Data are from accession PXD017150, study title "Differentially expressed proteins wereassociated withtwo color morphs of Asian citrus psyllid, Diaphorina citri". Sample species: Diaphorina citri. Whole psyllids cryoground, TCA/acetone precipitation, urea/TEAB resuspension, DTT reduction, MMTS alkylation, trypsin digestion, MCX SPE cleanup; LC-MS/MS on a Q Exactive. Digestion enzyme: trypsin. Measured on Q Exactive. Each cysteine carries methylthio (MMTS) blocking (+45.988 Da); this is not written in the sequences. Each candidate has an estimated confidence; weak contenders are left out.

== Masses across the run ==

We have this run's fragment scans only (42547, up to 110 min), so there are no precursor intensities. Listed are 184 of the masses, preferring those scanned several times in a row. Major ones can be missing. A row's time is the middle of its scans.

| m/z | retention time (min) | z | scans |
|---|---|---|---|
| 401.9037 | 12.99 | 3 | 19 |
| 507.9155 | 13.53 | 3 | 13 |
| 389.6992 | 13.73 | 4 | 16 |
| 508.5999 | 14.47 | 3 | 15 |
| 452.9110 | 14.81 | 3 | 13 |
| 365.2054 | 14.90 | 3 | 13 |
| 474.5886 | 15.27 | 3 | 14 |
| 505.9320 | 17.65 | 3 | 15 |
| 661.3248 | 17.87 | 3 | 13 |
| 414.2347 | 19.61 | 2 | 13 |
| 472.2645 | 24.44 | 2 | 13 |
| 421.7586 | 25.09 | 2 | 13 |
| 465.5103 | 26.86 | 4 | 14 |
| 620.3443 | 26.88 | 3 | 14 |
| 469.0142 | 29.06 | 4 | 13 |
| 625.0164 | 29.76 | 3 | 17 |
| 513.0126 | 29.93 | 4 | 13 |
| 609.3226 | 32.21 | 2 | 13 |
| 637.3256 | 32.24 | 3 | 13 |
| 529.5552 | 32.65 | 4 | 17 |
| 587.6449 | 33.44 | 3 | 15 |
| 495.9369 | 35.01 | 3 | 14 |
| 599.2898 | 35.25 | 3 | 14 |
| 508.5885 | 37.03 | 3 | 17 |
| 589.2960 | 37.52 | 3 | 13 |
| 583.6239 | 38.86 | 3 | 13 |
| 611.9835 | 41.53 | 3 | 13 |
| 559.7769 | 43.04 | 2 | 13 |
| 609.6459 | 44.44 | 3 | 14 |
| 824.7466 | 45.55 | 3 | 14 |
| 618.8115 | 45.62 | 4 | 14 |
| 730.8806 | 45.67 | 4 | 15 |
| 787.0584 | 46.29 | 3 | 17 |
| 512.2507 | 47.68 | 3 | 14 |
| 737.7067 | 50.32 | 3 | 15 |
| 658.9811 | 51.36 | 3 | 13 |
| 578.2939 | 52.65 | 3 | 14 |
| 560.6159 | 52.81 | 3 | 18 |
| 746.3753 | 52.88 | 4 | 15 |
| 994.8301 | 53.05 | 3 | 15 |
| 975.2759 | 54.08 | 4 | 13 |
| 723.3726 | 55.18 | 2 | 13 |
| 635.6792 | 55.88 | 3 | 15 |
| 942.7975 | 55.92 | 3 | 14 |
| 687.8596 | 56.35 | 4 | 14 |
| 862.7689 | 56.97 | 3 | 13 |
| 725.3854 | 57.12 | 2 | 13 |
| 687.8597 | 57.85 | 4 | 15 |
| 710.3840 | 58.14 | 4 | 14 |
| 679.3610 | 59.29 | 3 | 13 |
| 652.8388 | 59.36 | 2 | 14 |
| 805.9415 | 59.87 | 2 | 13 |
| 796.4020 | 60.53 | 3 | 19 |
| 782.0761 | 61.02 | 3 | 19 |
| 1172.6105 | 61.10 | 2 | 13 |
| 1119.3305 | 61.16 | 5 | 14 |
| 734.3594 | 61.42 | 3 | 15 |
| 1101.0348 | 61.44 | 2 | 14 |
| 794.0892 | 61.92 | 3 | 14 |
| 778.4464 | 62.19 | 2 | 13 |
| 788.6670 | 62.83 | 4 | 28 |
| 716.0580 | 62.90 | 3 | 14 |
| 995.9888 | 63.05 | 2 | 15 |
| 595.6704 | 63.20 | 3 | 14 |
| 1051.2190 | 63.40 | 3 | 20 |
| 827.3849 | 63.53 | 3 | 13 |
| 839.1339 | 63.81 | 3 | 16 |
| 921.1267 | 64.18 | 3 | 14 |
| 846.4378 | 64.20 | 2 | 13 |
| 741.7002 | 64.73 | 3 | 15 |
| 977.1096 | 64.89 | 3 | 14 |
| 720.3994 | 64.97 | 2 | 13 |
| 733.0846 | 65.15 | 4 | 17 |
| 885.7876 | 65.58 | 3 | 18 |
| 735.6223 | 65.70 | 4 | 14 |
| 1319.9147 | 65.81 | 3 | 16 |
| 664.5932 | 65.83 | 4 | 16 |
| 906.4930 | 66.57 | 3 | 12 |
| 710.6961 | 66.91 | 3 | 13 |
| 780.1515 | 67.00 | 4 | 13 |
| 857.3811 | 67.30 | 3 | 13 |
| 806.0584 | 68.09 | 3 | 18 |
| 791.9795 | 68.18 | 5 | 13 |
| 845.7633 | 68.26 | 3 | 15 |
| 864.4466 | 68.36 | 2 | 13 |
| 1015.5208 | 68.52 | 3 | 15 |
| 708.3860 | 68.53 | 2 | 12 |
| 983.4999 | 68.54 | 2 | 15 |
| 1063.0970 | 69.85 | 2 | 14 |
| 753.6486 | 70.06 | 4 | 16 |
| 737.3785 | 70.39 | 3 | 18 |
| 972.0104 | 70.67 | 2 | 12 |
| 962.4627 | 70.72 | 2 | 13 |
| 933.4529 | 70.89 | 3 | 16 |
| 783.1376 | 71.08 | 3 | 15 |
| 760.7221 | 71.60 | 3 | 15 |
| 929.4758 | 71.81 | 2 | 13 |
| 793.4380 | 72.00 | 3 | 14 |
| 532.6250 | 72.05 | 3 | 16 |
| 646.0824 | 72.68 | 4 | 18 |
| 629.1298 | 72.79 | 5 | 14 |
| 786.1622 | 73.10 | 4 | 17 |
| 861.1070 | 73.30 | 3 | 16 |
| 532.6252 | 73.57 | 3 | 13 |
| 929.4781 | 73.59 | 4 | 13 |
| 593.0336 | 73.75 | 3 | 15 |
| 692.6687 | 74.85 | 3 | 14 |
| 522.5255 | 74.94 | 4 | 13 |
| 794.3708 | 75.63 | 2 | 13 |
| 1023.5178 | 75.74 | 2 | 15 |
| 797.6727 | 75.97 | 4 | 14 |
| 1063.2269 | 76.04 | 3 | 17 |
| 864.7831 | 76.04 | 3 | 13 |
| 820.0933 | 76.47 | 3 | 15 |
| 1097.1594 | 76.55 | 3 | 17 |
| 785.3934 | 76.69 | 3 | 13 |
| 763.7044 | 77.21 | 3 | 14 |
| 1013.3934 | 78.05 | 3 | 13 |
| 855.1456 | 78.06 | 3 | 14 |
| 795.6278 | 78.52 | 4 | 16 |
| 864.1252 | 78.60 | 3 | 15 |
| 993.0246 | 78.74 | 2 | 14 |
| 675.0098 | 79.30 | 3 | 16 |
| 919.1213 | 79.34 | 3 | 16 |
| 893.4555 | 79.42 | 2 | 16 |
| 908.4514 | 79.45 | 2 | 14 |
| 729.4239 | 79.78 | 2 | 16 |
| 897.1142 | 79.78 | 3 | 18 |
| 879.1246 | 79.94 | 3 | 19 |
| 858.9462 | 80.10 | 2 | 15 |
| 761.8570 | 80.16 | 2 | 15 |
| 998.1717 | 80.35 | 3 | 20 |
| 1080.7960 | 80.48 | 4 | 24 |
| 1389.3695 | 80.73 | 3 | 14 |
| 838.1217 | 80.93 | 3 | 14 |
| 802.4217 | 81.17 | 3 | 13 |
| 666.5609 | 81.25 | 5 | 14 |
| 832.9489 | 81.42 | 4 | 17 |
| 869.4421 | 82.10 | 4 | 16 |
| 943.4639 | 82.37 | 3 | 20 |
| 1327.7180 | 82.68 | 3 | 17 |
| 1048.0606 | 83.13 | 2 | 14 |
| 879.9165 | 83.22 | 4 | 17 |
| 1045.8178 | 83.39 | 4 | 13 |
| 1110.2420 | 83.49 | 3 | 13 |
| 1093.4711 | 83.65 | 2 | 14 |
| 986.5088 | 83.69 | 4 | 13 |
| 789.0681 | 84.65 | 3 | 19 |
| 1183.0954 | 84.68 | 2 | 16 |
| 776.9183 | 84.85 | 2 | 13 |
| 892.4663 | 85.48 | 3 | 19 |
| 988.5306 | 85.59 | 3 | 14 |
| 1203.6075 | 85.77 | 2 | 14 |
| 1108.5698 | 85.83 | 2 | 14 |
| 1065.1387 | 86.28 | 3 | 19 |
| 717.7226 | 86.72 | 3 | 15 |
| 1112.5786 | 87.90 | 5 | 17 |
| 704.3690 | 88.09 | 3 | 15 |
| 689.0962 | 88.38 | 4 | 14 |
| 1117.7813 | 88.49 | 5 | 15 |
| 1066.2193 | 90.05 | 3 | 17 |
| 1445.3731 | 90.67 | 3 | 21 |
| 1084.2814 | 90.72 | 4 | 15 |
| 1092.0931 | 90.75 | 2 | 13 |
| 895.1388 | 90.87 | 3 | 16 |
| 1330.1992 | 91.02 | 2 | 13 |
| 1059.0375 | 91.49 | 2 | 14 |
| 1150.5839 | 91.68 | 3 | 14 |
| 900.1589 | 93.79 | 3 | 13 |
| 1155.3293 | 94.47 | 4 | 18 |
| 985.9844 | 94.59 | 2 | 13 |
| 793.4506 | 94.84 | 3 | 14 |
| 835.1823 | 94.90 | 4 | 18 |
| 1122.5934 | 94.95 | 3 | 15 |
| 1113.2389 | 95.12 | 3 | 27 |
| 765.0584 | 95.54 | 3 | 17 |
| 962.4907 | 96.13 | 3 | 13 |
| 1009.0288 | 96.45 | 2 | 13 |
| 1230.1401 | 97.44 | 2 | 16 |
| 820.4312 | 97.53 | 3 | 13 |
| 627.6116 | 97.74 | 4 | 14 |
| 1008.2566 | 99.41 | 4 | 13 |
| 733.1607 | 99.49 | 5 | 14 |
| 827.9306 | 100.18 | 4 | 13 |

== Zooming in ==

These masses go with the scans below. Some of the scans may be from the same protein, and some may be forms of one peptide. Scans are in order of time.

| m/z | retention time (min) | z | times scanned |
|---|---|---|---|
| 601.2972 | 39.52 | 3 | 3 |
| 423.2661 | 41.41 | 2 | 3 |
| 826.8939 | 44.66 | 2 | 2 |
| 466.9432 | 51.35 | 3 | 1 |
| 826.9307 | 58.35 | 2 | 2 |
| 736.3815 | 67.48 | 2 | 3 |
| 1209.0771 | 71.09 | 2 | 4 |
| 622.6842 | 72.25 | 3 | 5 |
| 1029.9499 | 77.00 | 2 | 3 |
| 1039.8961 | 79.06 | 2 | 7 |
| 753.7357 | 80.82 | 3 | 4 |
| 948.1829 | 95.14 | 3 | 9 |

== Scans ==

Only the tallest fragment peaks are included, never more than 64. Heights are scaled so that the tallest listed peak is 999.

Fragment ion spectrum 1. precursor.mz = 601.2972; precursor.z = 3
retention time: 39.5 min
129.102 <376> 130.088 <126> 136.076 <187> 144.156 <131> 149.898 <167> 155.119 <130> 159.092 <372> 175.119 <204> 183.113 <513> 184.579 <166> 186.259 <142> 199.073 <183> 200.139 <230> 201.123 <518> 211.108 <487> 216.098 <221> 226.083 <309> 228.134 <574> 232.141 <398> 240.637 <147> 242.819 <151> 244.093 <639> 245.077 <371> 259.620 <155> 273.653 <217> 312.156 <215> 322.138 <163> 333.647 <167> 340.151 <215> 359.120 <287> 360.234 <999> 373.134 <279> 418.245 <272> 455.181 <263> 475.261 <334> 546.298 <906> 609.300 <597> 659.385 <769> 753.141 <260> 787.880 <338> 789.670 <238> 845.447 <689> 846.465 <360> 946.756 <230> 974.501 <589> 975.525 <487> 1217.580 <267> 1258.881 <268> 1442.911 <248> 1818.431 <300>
Candidate: LNEDINEEWLADKGR
Match confidence: confident, 99%
Other contenders: none in contention
Fragment annotation: 360.234 y3, 546.298 y5, 659.385 y6, 845.447 y7, 244.093 int NE, 609.300 y10^2, 974.501 y8, 228.134 b2, 211.108 b2-17, 232.141 y2, 159.092 Imm-W, 245.077 int ED, 787.880 y13^2, 475.261 y4, 226.083 int NE-18, 359.120 int NED, 373.134 int NEE, 1217.580 y10, 455.181 b4-17, 200.139 a2, 216.098 int NE-28, 273.653 y5^2, 340.151 b3-17, 175.119 y1

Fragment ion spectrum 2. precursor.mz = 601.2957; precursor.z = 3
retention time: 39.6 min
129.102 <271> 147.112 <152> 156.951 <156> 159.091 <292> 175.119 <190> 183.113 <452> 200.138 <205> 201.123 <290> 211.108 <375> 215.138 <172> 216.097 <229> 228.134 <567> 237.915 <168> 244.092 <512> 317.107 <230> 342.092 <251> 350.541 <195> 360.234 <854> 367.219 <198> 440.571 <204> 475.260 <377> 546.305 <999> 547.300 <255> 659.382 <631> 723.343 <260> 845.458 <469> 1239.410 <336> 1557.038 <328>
The same precursor as scan 1 and at about the same time. Recurring here: that scan's b2, y1, y3, y4, y5, y6 and y7.
Candidate: LNEDINEEWLADKGR
Match confidence: confident, 99%
Other contenders: none in contention
Fragment annotation: 546.305 y5, 360.234 y3, 659.382 y6, 228.134 b2, 244.092 int NE, 845.458 y7, 475.260 y4, 211.108 b2-17, 159.091 Imm-W, 723.343 y12^2, 216.097 int NE-28, 200.138 a2, 175.119 y1

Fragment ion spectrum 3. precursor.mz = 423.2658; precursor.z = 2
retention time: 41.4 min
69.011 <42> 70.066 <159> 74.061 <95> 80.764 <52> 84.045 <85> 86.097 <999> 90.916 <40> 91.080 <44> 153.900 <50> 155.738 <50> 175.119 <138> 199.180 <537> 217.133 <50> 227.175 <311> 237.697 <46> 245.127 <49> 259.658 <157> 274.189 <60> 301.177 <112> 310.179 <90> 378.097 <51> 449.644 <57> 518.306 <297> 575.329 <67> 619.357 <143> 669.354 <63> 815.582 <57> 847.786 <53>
Candidate: LLTPFVR
Match confidence: fairly confident, 95%
Other contenders: none in contention
Fragment annotation: 86.097 Imm-L/I, 199.180 a2, 227.175 b2, 518.306 y4, 70.066 Imm-P, 259.658 y4^2, 619.357 y5, 175.119 y1, 301.177 y5-18^2, 74.061 Imm-T, 310.179 y5^2, 274.189 y2, 217.133 int PF-28, 245.127 int PF

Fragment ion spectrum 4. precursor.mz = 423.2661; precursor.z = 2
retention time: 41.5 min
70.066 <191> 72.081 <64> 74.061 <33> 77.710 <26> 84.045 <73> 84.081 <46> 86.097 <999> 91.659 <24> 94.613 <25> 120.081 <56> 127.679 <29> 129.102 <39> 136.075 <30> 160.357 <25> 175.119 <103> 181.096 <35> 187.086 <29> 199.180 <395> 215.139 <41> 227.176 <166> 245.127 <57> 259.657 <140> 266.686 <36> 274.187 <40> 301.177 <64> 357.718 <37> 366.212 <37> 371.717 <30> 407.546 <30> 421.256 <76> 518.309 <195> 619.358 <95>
The same precursor as scan 3 and at about the same time. Shared peaks include scan 3's b2, y1, y2, y4, y4^2 and y5.
Candidate: LLTPFVR
Match confidence: confident, 99%
Other contenders: none in contention
Fragment annotation: 86.097 Imm-L/I, 199.180 a2, 518.309 y4, 70.066 Imm-P, 227.176 b2, 259.657 y4^2, 175.119 y1, 619.358 y5, 421.256 y3, 301.177 y5-18^2, 72.081 Imm-V, 245.127 int PF, 120.081 Imm-F, 215.139 int LT, 274.187 y2, 357.718 y6-18^2, 74.061 Imm-T

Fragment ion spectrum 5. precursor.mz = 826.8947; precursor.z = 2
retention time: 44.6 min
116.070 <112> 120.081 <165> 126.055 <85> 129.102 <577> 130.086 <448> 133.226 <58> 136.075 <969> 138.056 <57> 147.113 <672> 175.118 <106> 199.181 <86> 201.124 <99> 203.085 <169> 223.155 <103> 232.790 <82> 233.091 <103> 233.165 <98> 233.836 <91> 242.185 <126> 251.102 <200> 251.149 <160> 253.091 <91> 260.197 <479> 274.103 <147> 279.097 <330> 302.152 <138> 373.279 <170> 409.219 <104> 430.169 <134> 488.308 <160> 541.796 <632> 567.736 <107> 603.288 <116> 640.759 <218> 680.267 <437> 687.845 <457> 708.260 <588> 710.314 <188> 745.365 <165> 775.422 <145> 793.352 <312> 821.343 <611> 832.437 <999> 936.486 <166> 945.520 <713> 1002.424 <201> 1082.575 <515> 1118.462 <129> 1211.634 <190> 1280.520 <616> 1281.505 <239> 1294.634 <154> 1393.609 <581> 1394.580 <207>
Candidate: YDYEHLGESADLIK
Match confidence: confident, 99%
Other contenders: none in contention
Fragment annotation: 832.437 y8, 136.075 Imm-Y, 945.520 y9, 147.113 y1, 541.796 y10^2, 1280.520 b11, 821.343 b6, 708.260 b5, 1393.609 b12, 129.102 y1-18, 1082.575 y10, 260.197 y2, 687.845 y12^2, 130.086 y1-17, 680.267 a5, 279.097 b2, 793.352 a6, 640.759 b11^2, 251.102 a2, 1211.634 y11, 373.279 y3, 745.365 y13^2, 488.308 y4, 251.149 int HL, 274.103 int GES, 775.422 y7, 430.169 int YEH, 242.185 y2-18, 223.155 int HL-28

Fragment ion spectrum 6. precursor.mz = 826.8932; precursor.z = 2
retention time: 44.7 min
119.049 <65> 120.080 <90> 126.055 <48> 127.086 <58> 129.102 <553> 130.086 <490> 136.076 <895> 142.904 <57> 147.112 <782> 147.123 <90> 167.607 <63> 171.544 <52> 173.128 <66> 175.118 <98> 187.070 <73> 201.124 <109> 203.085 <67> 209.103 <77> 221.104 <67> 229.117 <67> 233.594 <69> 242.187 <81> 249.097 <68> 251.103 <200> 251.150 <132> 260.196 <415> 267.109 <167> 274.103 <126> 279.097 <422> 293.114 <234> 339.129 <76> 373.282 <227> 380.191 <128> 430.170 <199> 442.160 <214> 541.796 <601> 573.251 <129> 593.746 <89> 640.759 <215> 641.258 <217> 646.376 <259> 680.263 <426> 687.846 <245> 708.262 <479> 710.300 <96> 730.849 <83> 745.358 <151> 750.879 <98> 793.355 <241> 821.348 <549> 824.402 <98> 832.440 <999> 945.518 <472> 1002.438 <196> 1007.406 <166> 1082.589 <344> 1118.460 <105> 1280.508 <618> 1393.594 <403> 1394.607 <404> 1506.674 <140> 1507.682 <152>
Same precursor as scan 5 and at about the same time. The peaks in common include that scan's y2, y3, y8, y9, y10, y10^2, y12^2 and y13^2.
Candidate: YDYEHLGESADLIK
Match confidence: confident, 99%
Other contenders: none in contention
Fragment annotation: 832.440 y8, 136.076 Imm-Y, 147.112 y1, 1280.508 b11, 541.796 y10^2, 129.102 y1-18, 821.348 b6, 130.086 y1-17, 708.262 b5, 945.518 y9, 680.263 a5, 279.097 b2, 260.196 y2, 1394.607 b12 M+1, 1393.594 b12, 1082.589 y10, 646.376 y6, 687.846 y12^2, 793.355 a6, 293.114 int YE, 373.282 y3, 641.258 b11^2 M+1, 640.759 b11^2, 442.160 b3, 251.103 a2, 430.170 int YEH, 267.109 int EH, 1007.406 b8, 1507.682 b13 M+1, 745.358 y13^2, 1506.674 b13, 251.150 int HL, 380.191 int EHL, 274.103 int GES, 201.124 int DL-28, 242.187 y2-18, 187.070 int GE, 249.097 int EH-18, 229.117 int DL

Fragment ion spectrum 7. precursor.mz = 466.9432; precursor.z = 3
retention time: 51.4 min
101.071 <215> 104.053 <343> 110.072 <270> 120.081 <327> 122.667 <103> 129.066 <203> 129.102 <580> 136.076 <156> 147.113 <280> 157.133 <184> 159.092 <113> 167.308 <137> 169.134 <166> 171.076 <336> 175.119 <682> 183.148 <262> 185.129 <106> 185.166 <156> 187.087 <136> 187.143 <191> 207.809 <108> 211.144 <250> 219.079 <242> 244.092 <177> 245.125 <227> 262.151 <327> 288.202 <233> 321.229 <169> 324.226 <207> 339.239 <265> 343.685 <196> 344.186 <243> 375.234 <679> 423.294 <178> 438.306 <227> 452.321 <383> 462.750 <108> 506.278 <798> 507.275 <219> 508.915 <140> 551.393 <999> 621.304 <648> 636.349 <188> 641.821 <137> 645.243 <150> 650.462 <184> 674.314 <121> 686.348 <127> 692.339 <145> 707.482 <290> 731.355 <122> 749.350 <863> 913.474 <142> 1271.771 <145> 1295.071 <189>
Candidate: KPLIVVGADMLSR
Match confidence: confident, 99%
Other contenders: none in contention
Fragment annotation: 551.393 b5, 749.350 y7, 506.278 y4, 175.119 y1, 375.234 y3, 621.304 y5, 452.321 b4, 104.053 Imm-M, 262.151 y2, 707.482 b7, 339.239 b3, 183.148 int PL-28, 211.144 int PL, 245.125 y2-17, 101.071 int GA-28, 324.226 int PLI, 129.066 int GA, 650.462 b6, 423.294 int PLIV, 244.092 int GAD, 321.229 b3-18, 692.339 y6, 731.355 y7-18

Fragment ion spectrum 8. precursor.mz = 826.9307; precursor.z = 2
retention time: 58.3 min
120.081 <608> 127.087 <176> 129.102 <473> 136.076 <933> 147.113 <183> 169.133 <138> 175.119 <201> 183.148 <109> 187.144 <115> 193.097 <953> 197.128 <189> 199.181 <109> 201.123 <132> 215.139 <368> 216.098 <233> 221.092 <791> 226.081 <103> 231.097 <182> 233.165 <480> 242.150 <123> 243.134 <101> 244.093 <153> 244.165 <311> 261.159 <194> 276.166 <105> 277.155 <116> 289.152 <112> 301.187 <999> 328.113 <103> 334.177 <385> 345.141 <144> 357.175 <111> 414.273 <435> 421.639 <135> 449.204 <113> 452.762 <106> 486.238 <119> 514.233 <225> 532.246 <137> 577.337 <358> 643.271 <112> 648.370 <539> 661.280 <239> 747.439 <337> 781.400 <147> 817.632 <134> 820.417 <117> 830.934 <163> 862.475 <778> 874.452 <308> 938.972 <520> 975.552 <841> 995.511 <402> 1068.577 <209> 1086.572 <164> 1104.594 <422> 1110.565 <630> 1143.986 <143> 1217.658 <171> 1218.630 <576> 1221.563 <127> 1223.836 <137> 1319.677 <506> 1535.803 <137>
Candidate: GYLTNELDVAYIGPK
Match confidence: confident, 99%
Other contenders: none in contention
Fragment annotation: 301.187 y3, 193.097 a2, 136.076 Imm-Y, 975.552 y9, 221.092 b2, 862.475 y8, 1218.630 y11, 648.370 y6, 1319.677 y12, 129.102 y1-18, 414.273 y4, 1104.594 y10, 334.177 b3, 215.139 int LT, 577.337 y5, 747.439 y7, 244.165 y2, 661.280 b6-17, 216.098 int TN, 197.128 int LT-18, 147.113 y1, 1086.572 y10-18, 244.093 int NE, 345.141 int TNE, 532.246 b5-17, 277.155 int YL, 187.144 int LT-28, 449.204 int DVAY, 357.175 int NEL, 226.081 int NE-18, 243.134 int EL

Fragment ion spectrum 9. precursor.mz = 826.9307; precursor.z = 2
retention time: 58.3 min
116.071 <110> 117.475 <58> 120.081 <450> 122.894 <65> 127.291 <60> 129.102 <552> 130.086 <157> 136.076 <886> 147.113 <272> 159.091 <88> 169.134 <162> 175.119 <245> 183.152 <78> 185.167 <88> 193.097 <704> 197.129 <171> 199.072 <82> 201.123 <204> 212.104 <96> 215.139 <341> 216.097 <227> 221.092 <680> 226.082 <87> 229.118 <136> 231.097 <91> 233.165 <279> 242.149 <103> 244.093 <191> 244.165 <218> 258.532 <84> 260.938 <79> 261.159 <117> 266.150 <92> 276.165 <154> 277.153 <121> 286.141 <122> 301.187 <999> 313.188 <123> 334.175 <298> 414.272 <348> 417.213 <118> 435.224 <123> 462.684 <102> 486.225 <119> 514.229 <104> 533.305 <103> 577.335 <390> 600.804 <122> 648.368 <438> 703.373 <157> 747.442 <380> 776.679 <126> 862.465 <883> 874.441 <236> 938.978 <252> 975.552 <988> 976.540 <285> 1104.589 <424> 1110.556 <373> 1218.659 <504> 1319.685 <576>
Same precursor as scan 8 and at about the same time. The peaks in common include that scan's y4, y5, y6, y7, y8, y9, y10 and y12.
Candidate: GYLTNELDVAYIGPK
Match confidence: confident, 99%
Other contenders: none in contention
Fragment annotation: 301.187 y3, 975.552 y9, 136.076 Imm-Y, 862.465 y8, 193.097 a2, 221.092 b2, 1319.685 y12, 129.102 y1-18, 648.368 y6, 1104.589 y10, 577.335 y5, 747.442 y7, 414.272 y4, 215.139 int LT, 334.175 b3, 147.113 y1, 216.097 int TN, 244.165 y2, 201.123 int LD-28, 244.093 int NE, 197.129 int LT-18, 130.086 y1-17, 229.118 int LD, 435.224 b4, 286.141 int DVA, 277.153 int YL, 417.213 b4-18, 226.082 int NE-18

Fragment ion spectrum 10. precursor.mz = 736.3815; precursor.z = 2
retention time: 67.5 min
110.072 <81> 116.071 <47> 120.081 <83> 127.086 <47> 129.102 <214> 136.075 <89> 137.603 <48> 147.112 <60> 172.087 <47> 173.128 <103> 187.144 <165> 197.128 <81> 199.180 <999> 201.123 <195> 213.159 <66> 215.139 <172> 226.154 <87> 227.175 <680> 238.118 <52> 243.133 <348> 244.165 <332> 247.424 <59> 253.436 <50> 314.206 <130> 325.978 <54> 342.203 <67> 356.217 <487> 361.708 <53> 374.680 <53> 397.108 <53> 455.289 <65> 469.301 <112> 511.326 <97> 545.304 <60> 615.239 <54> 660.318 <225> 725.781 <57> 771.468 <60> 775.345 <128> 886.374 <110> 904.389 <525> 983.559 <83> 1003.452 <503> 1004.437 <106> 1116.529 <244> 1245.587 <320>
Candidate: LLELVEDCGPLPK
Match confidence: confident, 99%
Other contenders: none in contention
Fragment annotation: 199.180 a2, 227.175 b2, 904.389 y8, 1003.452 y9, 356.217 b3, 243.133 int LE, 244.165 y2, 1245.587 y11, 1116.529 y10, 660.318 y6, 129.102 y1-18, 215.139 int LE-28, 775.345 y7, 469.301 b4, 886.374 y8-18, 511.326 y5, 226.154 y2-18, 342.203 int ELV, 213.159 int LV, 147.112 y1

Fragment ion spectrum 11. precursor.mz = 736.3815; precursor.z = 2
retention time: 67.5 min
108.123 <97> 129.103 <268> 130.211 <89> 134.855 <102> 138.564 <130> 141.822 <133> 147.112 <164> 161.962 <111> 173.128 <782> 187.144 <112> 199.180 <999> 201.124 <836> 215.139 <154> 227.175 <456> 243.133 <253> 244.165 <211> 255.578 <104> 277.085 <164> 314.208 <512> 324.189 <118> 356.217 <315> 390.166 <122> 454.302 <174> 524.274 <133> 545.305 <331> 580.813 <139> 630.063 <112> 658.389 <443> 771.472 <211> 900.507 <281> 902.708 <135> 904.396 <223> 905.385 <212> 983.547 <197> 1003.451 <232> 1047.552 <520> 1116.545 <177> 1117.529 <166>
The same precursor as scan 10 and at about the same time. Shared peaks include that scan's b2, b3, y1, y2, y8, y9 and y10.
Candidate: LLELVEDCGPLPK
Match confidence: confident, 99%
Other contenders: none in contention
Fragment annotation: 199.180 a2, 227.175 b2, 356.217 b3, 129.103 y1-18, 1003.451 y9, 904.396 y8, 244.165 y2, 1116.545 y10, 454.302 y4, 147.112 y1

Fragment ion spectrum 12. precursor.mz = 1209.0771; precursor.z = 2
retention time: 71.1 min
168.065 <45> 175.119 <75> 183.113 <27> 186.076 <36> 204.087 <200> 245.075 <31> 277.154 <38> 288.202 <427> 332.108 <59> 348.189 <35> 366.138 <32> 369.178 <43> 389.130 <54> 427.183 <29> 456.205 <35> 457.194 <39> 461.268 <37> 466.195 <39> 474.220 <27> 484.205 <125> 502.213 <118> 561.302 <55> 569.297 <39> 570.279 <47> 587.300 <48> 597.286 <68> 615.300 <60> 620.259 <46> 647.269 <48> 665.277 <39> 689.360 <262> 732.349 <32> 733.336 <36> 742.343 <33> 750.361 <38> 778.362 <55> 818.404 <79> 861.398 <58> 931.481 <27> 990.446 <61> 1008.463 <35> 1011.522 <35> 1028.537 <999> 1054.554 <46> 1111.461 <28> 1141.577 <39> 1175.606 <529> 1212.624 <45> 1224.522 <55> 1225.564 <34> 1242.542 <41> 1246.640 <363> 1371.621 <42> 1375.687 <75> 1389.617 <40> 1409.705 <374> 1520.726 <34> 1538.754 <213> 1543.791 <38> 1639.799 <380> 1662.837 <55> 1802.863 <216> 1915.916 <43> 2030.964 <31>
Candidate: LGSEDLYTEYAFPLEGAGTDLR
Match confidence: confident, 99%
Other contenders: none in contention
Fragment annotation: 1028.537 y10, 1175.606 y11, 288.202 y2, 1639.799 y15, 1409.705 y13, 1246.640 y12, 689.360 y7, 1802.863 y16, 1538.754 y14, 484.205 b5-18, 502.213 b5, 818.404 y8, 175.119 y1, 597.286 b6-18, 990.446 b9-18, 615.300 b6, 332.108 int SED, 861.398 b8-18, 561.302 y5, 778.362 b7, 1224.522 b11-18, 389.130 int GSED, 587.300 a6, 369.178 b4-18, 1915.916 y17, 1371.621 b12-18, 1242.542 b11, 1389.617 b12, 277.154 int LY, 750.361 a7, 1008.463 b9, 1011.522 y10-17, 1520.726 y14-18, 2030.964 y18, 245.075 int ED, 931.481 y9, 474.220 a5

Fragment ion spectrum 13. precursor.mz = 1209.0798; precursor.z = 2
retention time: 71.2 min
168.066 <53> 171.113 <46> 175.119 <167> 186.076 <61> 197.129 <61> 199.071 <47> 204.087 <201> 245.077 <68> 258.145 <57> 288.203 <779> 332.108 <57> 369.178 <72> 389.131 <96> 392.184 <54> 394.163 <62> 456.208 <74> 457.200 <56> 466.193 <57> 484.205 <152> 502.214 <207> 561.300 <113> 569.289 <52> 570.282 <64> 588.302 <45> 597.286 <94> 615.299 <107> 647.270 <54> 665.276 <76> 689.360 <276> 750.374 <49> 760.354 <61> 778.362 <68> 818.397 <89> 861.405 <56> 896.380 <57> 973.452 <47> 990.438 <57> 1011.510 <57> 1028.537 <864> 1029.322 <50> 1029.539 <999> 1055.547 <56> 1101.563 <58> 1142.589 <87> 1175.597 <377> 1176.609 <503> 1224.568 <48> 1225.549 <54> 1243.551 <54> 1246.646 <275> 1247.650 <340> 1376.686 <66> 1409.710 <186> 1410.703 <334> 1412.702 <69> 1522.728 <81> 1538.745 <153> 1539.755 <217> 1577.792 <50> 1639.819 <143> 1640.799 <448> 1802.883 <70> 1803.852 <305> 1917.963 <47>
The same precursor as scan 12 and at about the same time. Shared peaks include that scan's y8, y10, y11, y12, y13, y14, y15 and y16.
Candidate: LGSEDLYTEYAFPLEGAGTDLR
Match confidence: confident, 99%
Other contenders: none in contention
Fragment annotation: 1029.539 y10 M+1, 1028.537 y10, 288.203 y2, 1176.609 y11 M+1, 1175.597 y11, 1247.650 y12 M+1, 689.360 y7, 1246.646 y12, 1539.755 y14 M+1, 502.214 b5, 1409.710 y13, 175.119 y1, 1538.745 y14, 484.205 b5-18, 1639.819 y15, 561.300 y5, 615.299 b6, 389.131 int GSED, 597.286 b6-18, 818.397 y8, 369.178 b4-18, 1802.883 y16, 778.362 b7, 245.077 int ED, 394.163 int YTE, 760.354 b7-18, 332.108 int SED, 990.438 b9-18, 258.145 b3, 1011.510 y10-17, 861.405 b8-18, 392.184 int DLY, 171.113 b2, 588.302 y11^2

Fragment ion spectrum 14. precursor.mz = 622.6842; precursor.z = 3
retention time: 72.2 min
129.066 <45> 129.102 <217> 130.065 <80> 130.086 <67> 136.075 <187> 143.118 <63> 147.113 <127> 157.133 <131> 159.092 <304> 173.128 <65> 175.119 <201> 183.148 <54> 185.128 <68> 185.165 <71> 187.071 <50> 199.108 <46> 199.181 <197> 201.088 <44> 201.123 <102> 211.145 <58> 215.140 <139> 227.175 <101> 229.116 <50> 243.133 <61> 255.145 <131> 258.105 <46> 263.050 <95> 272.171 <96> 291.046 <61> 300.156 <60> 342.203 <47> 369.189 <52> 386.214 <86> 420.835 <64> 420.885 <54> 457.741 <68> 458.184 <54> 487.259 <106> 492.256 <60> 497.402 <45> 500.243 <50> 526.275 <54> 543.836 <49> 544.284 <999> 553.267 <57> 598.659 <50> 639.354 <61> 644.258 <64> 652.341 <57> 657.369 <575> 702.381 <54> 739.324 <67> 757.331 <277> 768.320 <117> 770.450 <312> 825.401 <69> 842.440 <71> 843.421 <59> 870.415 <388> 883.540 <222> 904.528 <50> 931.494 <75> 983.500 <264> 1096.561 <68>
Candidate: IAGAEEADLILLIGTNPR
Match confidence: confident, 99%
Other contenders: none in contention
Fragment annotation: 544.284 y5, 657.369 y6, 870.415 b9, 770.450 y7, 757.331 b8, 983.500 b10, 883.540 y8, 175.119 y1, 199.181 int LI-28, 255.145 y2-17, 157.133 a2, 487.259 y4, 201.123 int DL-28, 227.175 int LI, 272.171 y2, 386.214 y3, 185.128 b2, 739.324 b8-18, 639.354 y6-18, 300.156 int ADL, 553.267 b6-18, 526.275 y5-18, 369.189 y3-17, 229.116 int DL, 187.071 int AD, 342.203 int DLI, 129.066 int AG, 201.088 int AE

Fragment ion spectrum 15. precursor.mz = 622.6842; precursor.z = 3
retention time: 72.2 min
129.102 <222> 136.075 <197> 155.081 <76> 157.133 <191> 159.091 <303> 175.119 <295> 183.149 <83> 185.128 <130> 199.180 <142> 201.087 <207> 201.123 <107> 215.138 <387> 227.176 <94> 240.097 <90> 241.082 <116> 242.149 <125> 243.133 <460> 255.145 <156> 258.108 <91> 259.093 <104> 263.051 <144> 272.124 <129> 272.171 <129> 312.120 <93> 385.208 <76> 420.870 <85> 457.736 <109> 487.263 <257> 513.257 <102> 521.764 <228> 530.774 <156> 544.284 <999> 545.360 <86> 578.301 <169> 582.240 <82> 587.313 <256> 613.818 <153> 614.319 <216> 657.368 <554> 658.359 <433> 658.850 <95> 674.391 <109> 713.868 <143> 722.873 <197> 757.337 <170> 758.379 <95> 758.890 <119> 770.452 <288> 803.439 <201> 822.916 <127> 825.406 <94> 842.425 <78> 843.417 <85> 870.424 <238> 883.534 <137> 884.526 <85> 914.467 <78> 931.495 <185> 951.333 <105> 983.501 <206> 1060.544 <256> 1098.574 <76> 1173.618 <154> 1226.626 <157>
The same precursor as scan 14 and at about the same time. Shared peaks include that scan's b10, y1, y2, y4, y5, y6, y7 and y8.
Candidate: IAGAEEADLILLIGTNPR
Match confidence: confident, 99%
Other contenders: none in contention
Fragment annotation: 544.284 y5, 657.368 y6, 175.119 y1, 770.452 y7, 487.263 y4, 870.424 b9, 983.501 b10, 157.133 a2, 757.337 b8, 255.145 y2-17, 883.534 y8, 185.128 b2, 272.171 y2, 242.149 b3, 258.108 int GAE, 240.097 int GAE-18, 842.425 a9

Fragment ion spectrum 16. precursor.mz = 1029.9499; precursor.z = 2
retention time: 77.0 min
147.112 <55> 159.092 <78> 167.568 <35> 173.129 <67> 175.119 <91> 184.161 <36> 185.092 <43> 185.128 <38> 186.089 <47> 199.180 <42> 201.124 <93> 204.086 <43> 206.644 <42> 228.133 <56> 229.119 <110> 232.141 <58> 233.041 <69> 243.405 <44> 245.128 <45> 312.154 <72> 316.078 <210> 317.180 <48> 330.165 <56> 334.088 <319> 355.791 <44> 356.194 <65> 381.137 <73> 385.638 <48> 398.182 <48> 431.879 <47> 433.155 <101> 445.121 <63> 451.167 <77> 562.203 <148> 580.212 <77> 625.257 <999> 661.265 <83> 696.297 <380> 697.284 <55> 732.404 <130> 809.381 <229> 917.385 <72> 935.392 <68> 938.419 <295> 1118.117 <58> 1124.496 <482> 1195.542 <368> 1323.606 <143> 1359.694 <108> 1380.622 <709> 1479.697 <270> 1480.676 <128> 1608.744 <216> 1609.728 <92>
Candidate: CTTVEVGQAWELAPFCGR
Match confidence: confident, 99%
Other contenders: none in contention
Fragment annotation: 625.257 y5, 1380.622 y12, 1124.496 y9, 696.297 y6, 1195.542 y10, 334.088 b3-18, 938.419 y8, 1479.697 y13, 809.381 y7, 1608.744 y14, 562.203 b5-18, 1323.606 y11, 229.119 int VE, 433.155 b4-18, 201.124 int TV, 175.119 y1, 661.265 b6-18, 159.092 Imm-W, 580.212 b5, 451.167 b4, 381.137 y3, 312.154 int TVE-18, 917.385 b9-18, 233.041 b2-18, 935.392 b9, 173.129 int TV-28, 356.194 int VGQA, 232.141 y2, 330.165 int TVE, 186.089 int GQ, 245.128 int PF, 185.128 int LA

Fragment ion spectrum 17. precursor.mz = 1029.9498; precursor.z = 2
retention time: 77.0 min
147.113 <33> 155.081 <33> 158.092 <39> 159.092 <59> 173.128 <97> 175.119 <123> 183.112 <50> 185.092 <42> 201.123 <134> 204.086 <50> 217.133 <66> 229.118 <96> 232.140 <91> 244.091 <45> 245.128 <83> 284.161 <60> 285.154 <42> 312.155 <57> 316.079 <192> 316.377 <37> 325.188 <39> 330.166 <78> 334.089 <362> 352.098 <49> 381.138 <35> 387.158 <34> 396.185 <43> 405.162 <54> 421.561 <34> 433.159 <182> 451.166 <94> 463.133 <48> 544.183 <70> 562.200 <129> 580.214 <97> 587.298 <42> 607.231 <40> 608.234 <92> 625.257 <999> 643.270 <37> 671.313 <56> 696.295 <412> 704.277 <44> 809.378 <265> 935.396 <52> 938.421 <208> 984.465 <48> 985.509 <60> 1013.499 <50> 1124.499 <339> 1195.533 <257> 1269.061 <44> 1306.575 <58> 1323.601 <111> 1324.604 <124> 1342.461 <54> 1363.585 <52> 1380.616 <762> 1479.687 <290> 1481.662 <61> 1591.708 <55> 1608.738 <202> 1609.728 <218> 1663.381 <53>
Same precursor as scan 16 and at about the same time. Shared peaks include that scan's y7, y8, y9, y10, y11, y12, y13 and y14.
Candidate: CTTVEVGQAWELAPFCGR
Match confidence: confident, 99%
Other contenders: none in contention
Fragment annotation: 625.257 y5, 1380.616 y12, 696.295 y6, 334.089 b3-18, 1124.499 y9, 1479.687 y13, 809.378 y7, 1195.533 y10, 1609.728 y14 M+1, 938.421 y8, 1608.738 y14, 433.159 b4-18, 201.123 int TV, 562.200 b5-18, 1324.604 y11 M+1, 175.119 y1, 1323.601 y11, 580.214 b5, 173.128 int TV-28, 229.118 int VE, 451.166 b4, 608.234 y5-17, 232.140 y2, 245.128 int PF, 330.166 int TVE, 217.133 int PF-28, 159.092 Imm-W, 1306.575 y11-17, 312.155 int TVE-18, 1591.708 y14-17, 935.396 b9, 183.112 int TV-18, 352.098 b3, 285.154 int VGQ, 158.092 y1-17, 381.138 y3

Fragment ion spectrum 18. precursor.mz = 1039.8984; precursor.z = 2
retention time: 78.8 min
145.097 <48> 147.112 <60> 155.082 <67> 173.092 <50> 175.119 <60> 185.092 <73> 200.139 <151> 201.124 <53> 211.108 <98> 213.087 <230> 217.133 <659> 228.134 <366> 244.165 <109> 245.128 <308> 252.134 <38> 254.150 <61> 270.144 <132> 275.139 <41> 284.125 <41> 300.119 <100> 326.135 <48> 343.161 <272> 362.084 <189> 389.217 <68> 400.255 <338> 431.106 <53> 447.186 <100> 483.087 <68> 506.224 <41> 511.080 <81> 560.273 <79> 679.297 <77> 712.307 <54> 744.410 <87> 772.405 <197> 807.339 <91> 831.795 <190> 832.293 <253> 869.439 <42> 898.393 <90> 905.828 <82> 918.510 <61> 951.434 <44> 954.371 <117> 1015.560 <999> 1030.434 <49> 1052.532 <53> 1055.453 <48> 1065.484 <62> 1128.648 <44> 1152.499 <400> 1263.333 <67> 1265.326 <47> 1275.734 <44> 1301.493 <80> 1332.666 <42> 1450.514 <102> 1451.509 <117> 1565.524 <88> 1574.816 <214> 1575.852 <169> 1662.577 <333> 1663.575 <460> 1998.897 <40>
Candidate: TAPFPDCCPTFECEPGVK
Match confidence: confident, 99%
Other contenders: none in contention
Fragment annotation: 1663.575 y14 M+1, 1152.499 y10, 400.255 y4, 1662.577 y14, 832.293 y14^2 M+1, 831.795 y14^2, 362.084 int PDC, 270.144 b3, 807.339 y7, 1565.524 y13, 511.080 int PDCC, 1301.493 y11, 155.082 b2-18, 254.150 int PGV, 147.112 y1, 173.092 b2, 145.097 a2, 1055.453 y9, 284.125 int EPG, 252.134 b3-18
Likely interfering peptide: NLDYPSDFIPPFGPYLPK/2 at m/z 1040.53, with 228.134 b2, 244.165 y2, 343.161 b3, 506.224 b4, 918.510 y8, 1015.560 y9, 1065.484 b9, 1128.648 y10, 1574.816 y14

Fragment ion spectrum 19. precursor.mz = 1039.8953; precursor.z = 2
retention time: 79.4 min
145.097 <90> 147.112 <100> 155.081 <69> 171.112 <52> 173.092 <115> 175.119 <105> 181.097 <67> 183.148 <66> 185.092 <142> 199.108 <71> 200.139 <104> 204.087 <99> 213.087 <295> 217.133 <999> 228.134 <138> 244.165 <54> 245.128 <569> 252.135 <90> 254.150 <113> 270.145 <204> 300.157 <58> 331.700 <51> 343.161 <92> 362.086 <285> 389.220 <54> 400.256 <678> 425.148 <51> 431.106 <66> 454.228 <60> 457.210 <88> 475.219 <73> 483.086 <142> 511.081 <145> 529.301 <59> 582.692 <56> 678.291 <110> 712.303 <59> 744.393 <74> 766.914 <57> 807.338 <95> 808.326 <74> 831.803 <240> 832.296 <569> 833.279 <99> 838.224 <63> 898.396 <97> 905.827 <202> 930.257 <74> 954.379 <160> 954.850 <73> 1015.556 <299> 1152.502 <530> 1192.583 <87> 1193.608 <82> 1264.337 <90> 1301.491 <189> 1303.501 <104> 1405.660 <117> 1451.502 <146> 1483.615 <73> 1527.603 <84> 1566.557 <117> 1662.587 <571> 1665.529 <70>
Same precursor as scan 18. Shared peaks include that scan's b3, y1, y4, y7, y10, y11, y14 and y14^2.
Candidate: TAPFPDCCPTFECEPGVK
Match confidence: confident, 99%
Other contenders: none in contention
Fragment annotation: 400.256 y4, 1662.587 y14, 1152.502 y10, 362.086 int PDC, 831.803 y14^2, 270.145 b3, 1301.491 y11, 511.081 int PDCC, 173.092 b2, 254.150 int PGV, 678.291 y6, 147.112 y1, 807.338 y7, 145.097 a2, 252.135 b3-18, 457.210 int PFPD, 475.219 int PTFE, 155.081 b2-18, 529.301 y5

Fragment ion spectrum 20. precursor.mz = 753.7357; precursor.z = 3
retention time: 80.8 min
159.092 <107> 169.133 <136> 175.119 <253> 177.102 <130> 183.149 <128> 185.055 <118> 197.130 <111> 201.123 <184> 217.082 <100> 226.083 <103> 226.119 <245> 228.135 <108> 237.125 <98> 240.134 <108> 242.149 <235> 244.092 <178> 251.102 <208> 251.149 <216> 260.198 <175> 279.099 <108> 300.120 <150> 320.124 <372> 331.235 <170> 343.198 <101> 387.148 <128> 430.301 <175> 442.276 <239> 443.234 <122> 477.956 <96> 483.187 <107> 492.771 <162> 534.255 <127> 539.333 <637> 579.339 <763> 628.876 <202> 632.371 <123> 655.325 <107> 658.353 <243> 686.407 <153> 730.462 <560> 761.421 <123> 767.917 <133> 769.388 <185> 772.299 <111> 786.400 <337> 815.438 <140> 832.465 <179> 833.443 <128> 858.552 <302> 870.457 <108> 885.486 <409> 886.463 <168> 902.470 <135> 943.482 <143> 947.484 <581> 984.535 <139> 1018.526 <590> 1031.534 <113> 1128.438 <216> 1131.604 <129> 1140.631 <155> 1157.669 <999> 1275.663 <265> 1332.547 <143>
Candidate: LQTSEVAGVVGSLADAEAMVALK
Match confidence: confident, 99%
Other contenders: none in contention
Fragment annotation: 1018.526 y10, 947.484 y9, 786.400 b8, 1275.663 y13, 242.149 b2, 832.465 y8, 260.198 y2, 430.301 y4, 331.235 y3, 815.438 y8-17, 984.535 b10, 1131.604 y11, 761.421 y7, 632.371 y6, 228.135 int VAG, 343.198 b3
Likely interfering peptide: DDFQHELNEFGFDYVPSDKPLVFVR/4 at m/z 754.12, with 175.119 y1, 730.462 y6, 858.552 y7, 1157.669 y10, 1332.547 b11

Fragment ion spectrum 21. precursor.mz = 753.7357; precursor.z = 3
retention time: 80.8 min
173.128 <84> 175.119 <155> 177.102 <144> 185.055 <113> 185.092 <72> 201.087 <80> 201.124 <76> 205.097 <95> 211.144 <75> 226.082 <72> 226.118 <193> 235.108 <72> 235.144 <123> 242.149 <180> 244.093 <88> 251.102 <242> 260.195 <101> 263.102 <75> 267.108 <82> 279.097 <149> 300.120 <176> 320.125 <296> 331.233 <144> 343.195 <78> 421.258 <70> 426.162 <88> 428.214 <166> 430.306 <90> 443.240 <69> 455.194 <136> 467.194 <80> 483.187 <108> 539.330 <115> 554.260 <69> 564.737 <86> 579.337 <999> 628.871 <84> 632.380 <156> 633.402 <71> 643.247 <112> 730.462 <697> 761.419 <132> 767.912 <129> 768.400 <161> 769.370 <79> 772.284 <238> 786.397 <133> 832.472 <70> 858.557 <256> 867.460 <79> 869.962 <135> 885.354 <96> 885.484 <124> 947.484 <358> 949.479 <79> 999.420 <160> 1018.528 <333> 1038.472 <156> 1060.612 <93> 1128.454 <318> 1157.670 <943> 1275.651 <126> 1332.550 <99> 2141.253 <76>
The same precursor as scan 20 and at about the same time. Recurring here: scan 20's y3, y4, y6, y7, y8, y9, y10 and y13.
Candidate: LQTSEVAGVVGSLADAEAMVALK
Match confidence: confident, 99%
Other contenders: none in contention
Fragment annotation: 947.484 y9, 1018.528 y10, 242.149 b2, 768.400 b8-18, 632.380 y6, 331.233 y3, 786.397 b8, 761.419 y7, 1275.651 y13, 260.195 y2, 430.306 y4, 769.370 b8-17, 867.460 b9-18, 343.195 b3, 832.472 y8
Likely interfering peptide: DDFQHELNEFGFDYVPSDKPLVFVR/4 at m/z 754.12, with 175.119 y1, 421.258 y3, 643.247 b5, 730.462 y6, 772.284 b6, 858.557 y7, 999.420 b8, 1060.612 y9, 1128.454 b9, 1157.670 y10, 1332.550 b11

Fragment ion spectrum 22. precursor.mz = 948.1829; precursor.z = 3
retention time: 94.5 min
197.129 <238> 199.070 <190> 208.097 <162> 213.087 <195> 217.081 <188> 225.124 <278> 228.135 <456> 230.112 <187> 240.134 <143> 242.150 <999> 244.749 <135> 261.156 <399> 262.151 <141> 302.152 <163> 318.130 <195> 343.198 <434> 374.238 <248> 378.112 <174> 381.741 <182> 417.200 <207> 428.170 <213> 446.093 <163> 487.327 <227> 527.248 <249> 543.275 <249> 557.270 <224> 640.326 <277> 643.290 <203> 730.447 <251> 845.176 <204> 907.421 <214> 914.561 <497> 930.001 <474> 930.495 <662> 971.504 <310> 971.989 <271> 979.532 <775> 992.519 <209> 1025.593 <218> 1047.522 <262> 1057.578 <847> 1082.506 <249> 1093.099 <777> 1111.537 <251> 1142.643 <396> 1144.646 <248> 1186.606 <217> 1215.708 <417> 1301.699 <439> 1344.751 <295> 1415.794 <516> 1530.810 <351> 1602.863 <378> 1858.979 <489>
Compared with scan 20, the neutral mass is about 583.34 Da heavier. Shared peaks include that scan's b2 and b3. Moved by the same mass: scan 20's y3 to 914.561 (y8 here), y6 to 1215.708 (y11 here), y7 to 1344.751 (y12 here), y8 to 1415.794 (y13 here), y9 to 1530.810 (y14 here).
Candidate: LQTSEVAGVVGSLADAEAMVALKDLLNK
Match confidence: confident, 99%
Other contenders: none in contention
Fragment annotation: 242.150 b2, 1057.578 y21^2, 1093.099 y22^2, 979.532 y19^2, 930.495 y18^2 M+1, 1415.794 y13, 914.561 y8, 1858.979 y18, 930.001 y18^2, 228.135 int LN, 343.198 b3, 1215.708 y11, 261.156 y2, 1142.643 y23^2, 1530.810 y14, 1344.751 y12, 225.124 b2-17, 640.326 b6-18, 730.447 y6, 374.238 y3, 487.327 y4, 417.200 int TSEV, 318.130 int TSE, 199.070 int SE-18, 217.081 int SE, 230.112 int QT, 302.152 int AMV

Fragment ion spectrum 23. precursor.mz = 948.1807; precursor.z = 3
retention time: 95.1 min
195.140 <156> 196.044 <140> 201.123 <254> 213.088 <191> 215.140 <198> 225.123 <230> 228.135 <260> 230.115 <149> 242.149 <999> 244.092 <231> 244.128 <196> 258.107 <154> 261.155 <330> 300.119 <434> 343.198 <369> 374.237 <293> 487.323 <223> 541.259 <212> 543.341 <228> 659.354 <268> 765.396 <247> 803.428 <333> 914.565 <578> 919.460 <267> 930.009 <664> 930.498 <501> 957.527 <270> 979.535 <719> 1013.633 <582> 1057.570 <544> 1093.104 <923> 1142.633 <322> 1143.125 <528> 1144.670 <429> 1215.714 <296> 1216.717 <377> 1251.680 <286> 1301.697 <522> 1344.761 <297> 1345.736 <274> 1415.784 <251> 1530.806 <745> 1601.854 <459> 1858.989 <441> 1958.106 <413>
The same precursor as scan 22. Shared peaks include scan 22's y13, y14, y18, y18^2, y19^2, y21^2, y22^2 and y23^2.
Candidate: LQTSEVAGVVGSLADAEAMVALKDLLNK
Match confidence: confident, 99%
Other contenders: none in contention
Fragment annotation: 242.149 b2, 1093.104 y22^2, 1530.806 y14, 979.535 y19^2, 930.009 y18^2, 1013.633 y9, 914.565 y8, 1057.570 y21^2, 1143.125 y23^2 M+1, 1601.854 y15, 1858.989 y18, 1144.670 y10, 1216.717 y11 M+1, 343.198 b3, 261.155 y2, 1142.633 y23^2, 1344.761 y12, 1215.714 y11, 374.237 y3, 228.135 int LN, 201.123 int SL, 1415.784 y13, 225.123 b2-17, 487.323 y4, 541.259 b5-18, 244.128 y2-17, 258.107 int ADA, 230.115 int QT

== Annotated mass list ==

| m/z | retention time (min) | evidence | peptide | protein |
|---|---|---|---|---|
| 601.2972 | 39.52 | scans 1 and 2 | LNEDINEEWLADKGR | NADH-ubiquinone oxidoreductase 75 kDa subunit, mitochondrial (A0A3Q0ITM9) |
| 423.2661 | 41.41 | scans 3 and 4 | LLTPFVR | NADH-ubiquinone oxidoreductase 75 kDa subunit, mitochondrial (A0A3Q0ITM9) |
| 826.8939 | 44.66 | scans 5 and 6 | YDYEHLGESADLIK | NADH-ubiquinone oxidoreductase 75 kDa subunit, mitochondrial (A0A3Q0ITM9) |
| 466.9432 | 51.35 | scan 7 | KPLIVVGADMLSR | NADH-ubiquinone oxidoreductase 75 kDa subunit, mitochondrial (A0A3Q0ITM9) |
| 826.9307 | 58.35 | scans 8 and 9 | GYLTNELDVAYIGPK | NADH-ubiquinone oxidoreductase 75 kDa subunit, mitochondrial (A0A3Q0ITM9) |
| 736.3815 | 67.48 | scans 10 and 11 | LLELVEDCGPLPK | Uncharacterized protein LOC103507240 (A0A1S3CXQ3) |
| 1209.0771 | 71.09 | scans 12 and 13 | LGSEDLYTEYAFPLEGAGTDLR | NADH-ubiquinone oxidoreductase 75 kDa subunit, mitochondrial (A0A3Q0ITM9) |
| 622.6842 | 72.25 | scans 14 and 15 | IAGAEEADLILLIGTNPR | NADH-ubiquinone oxidoreductase 75 kDa subunit, mitochondrial (A0A3Q0ITM9) |
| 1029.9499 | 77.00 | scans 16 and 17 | CTTVEVGQAWELAPFCGR | Uncharacterized protein LOC103507240 (A0A1S3CXQ3) |
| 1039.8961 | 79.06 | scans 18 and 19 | TAPFPDCCPTFECEPGVK | Uncharacterized protein LOC103507240 (A0A1S3CXQ3) |
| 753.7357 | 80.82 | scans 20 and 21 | LQTSEVAGVVGSLADAEAMVALK | NADH-ubiquinone oxidoreductase 75 kDa subunit, mitochondrial (A0A3Q0ITM9) |
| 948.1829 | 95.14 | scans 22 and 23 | LQTSEVAGVVGSLADAEAMVALKDLLNK | NADH-ubiquinone oxidoreductase 75 kDa subunit, mitochondrial (A0A3Q0ITM9) |

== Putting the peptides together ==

- Scans 1, 2, 3, 4, 5, 6, 7, 8, 9, 12, 13, 14, 15, 20, 21, 22 and 23: 9 peptides of NADH-ubiquinone oxidoreductase 75 kDa subunit, mitochondrial (LOC103507325, A0A3Q0ITM9). These scans cover residues 24-38, 49-55, 77-126, 135-152, 165-179, 184-197 and 215-227 of its 472 residues.
- Scans 10, 11, 16, 17, 18 and 19: 3 peptides of Uncharacterized protein LOC103507240 (LOC103507240, A0A1S3CXQ3). These scans cover residues 51-68, 80-92 and 106-123 of its 152 residues.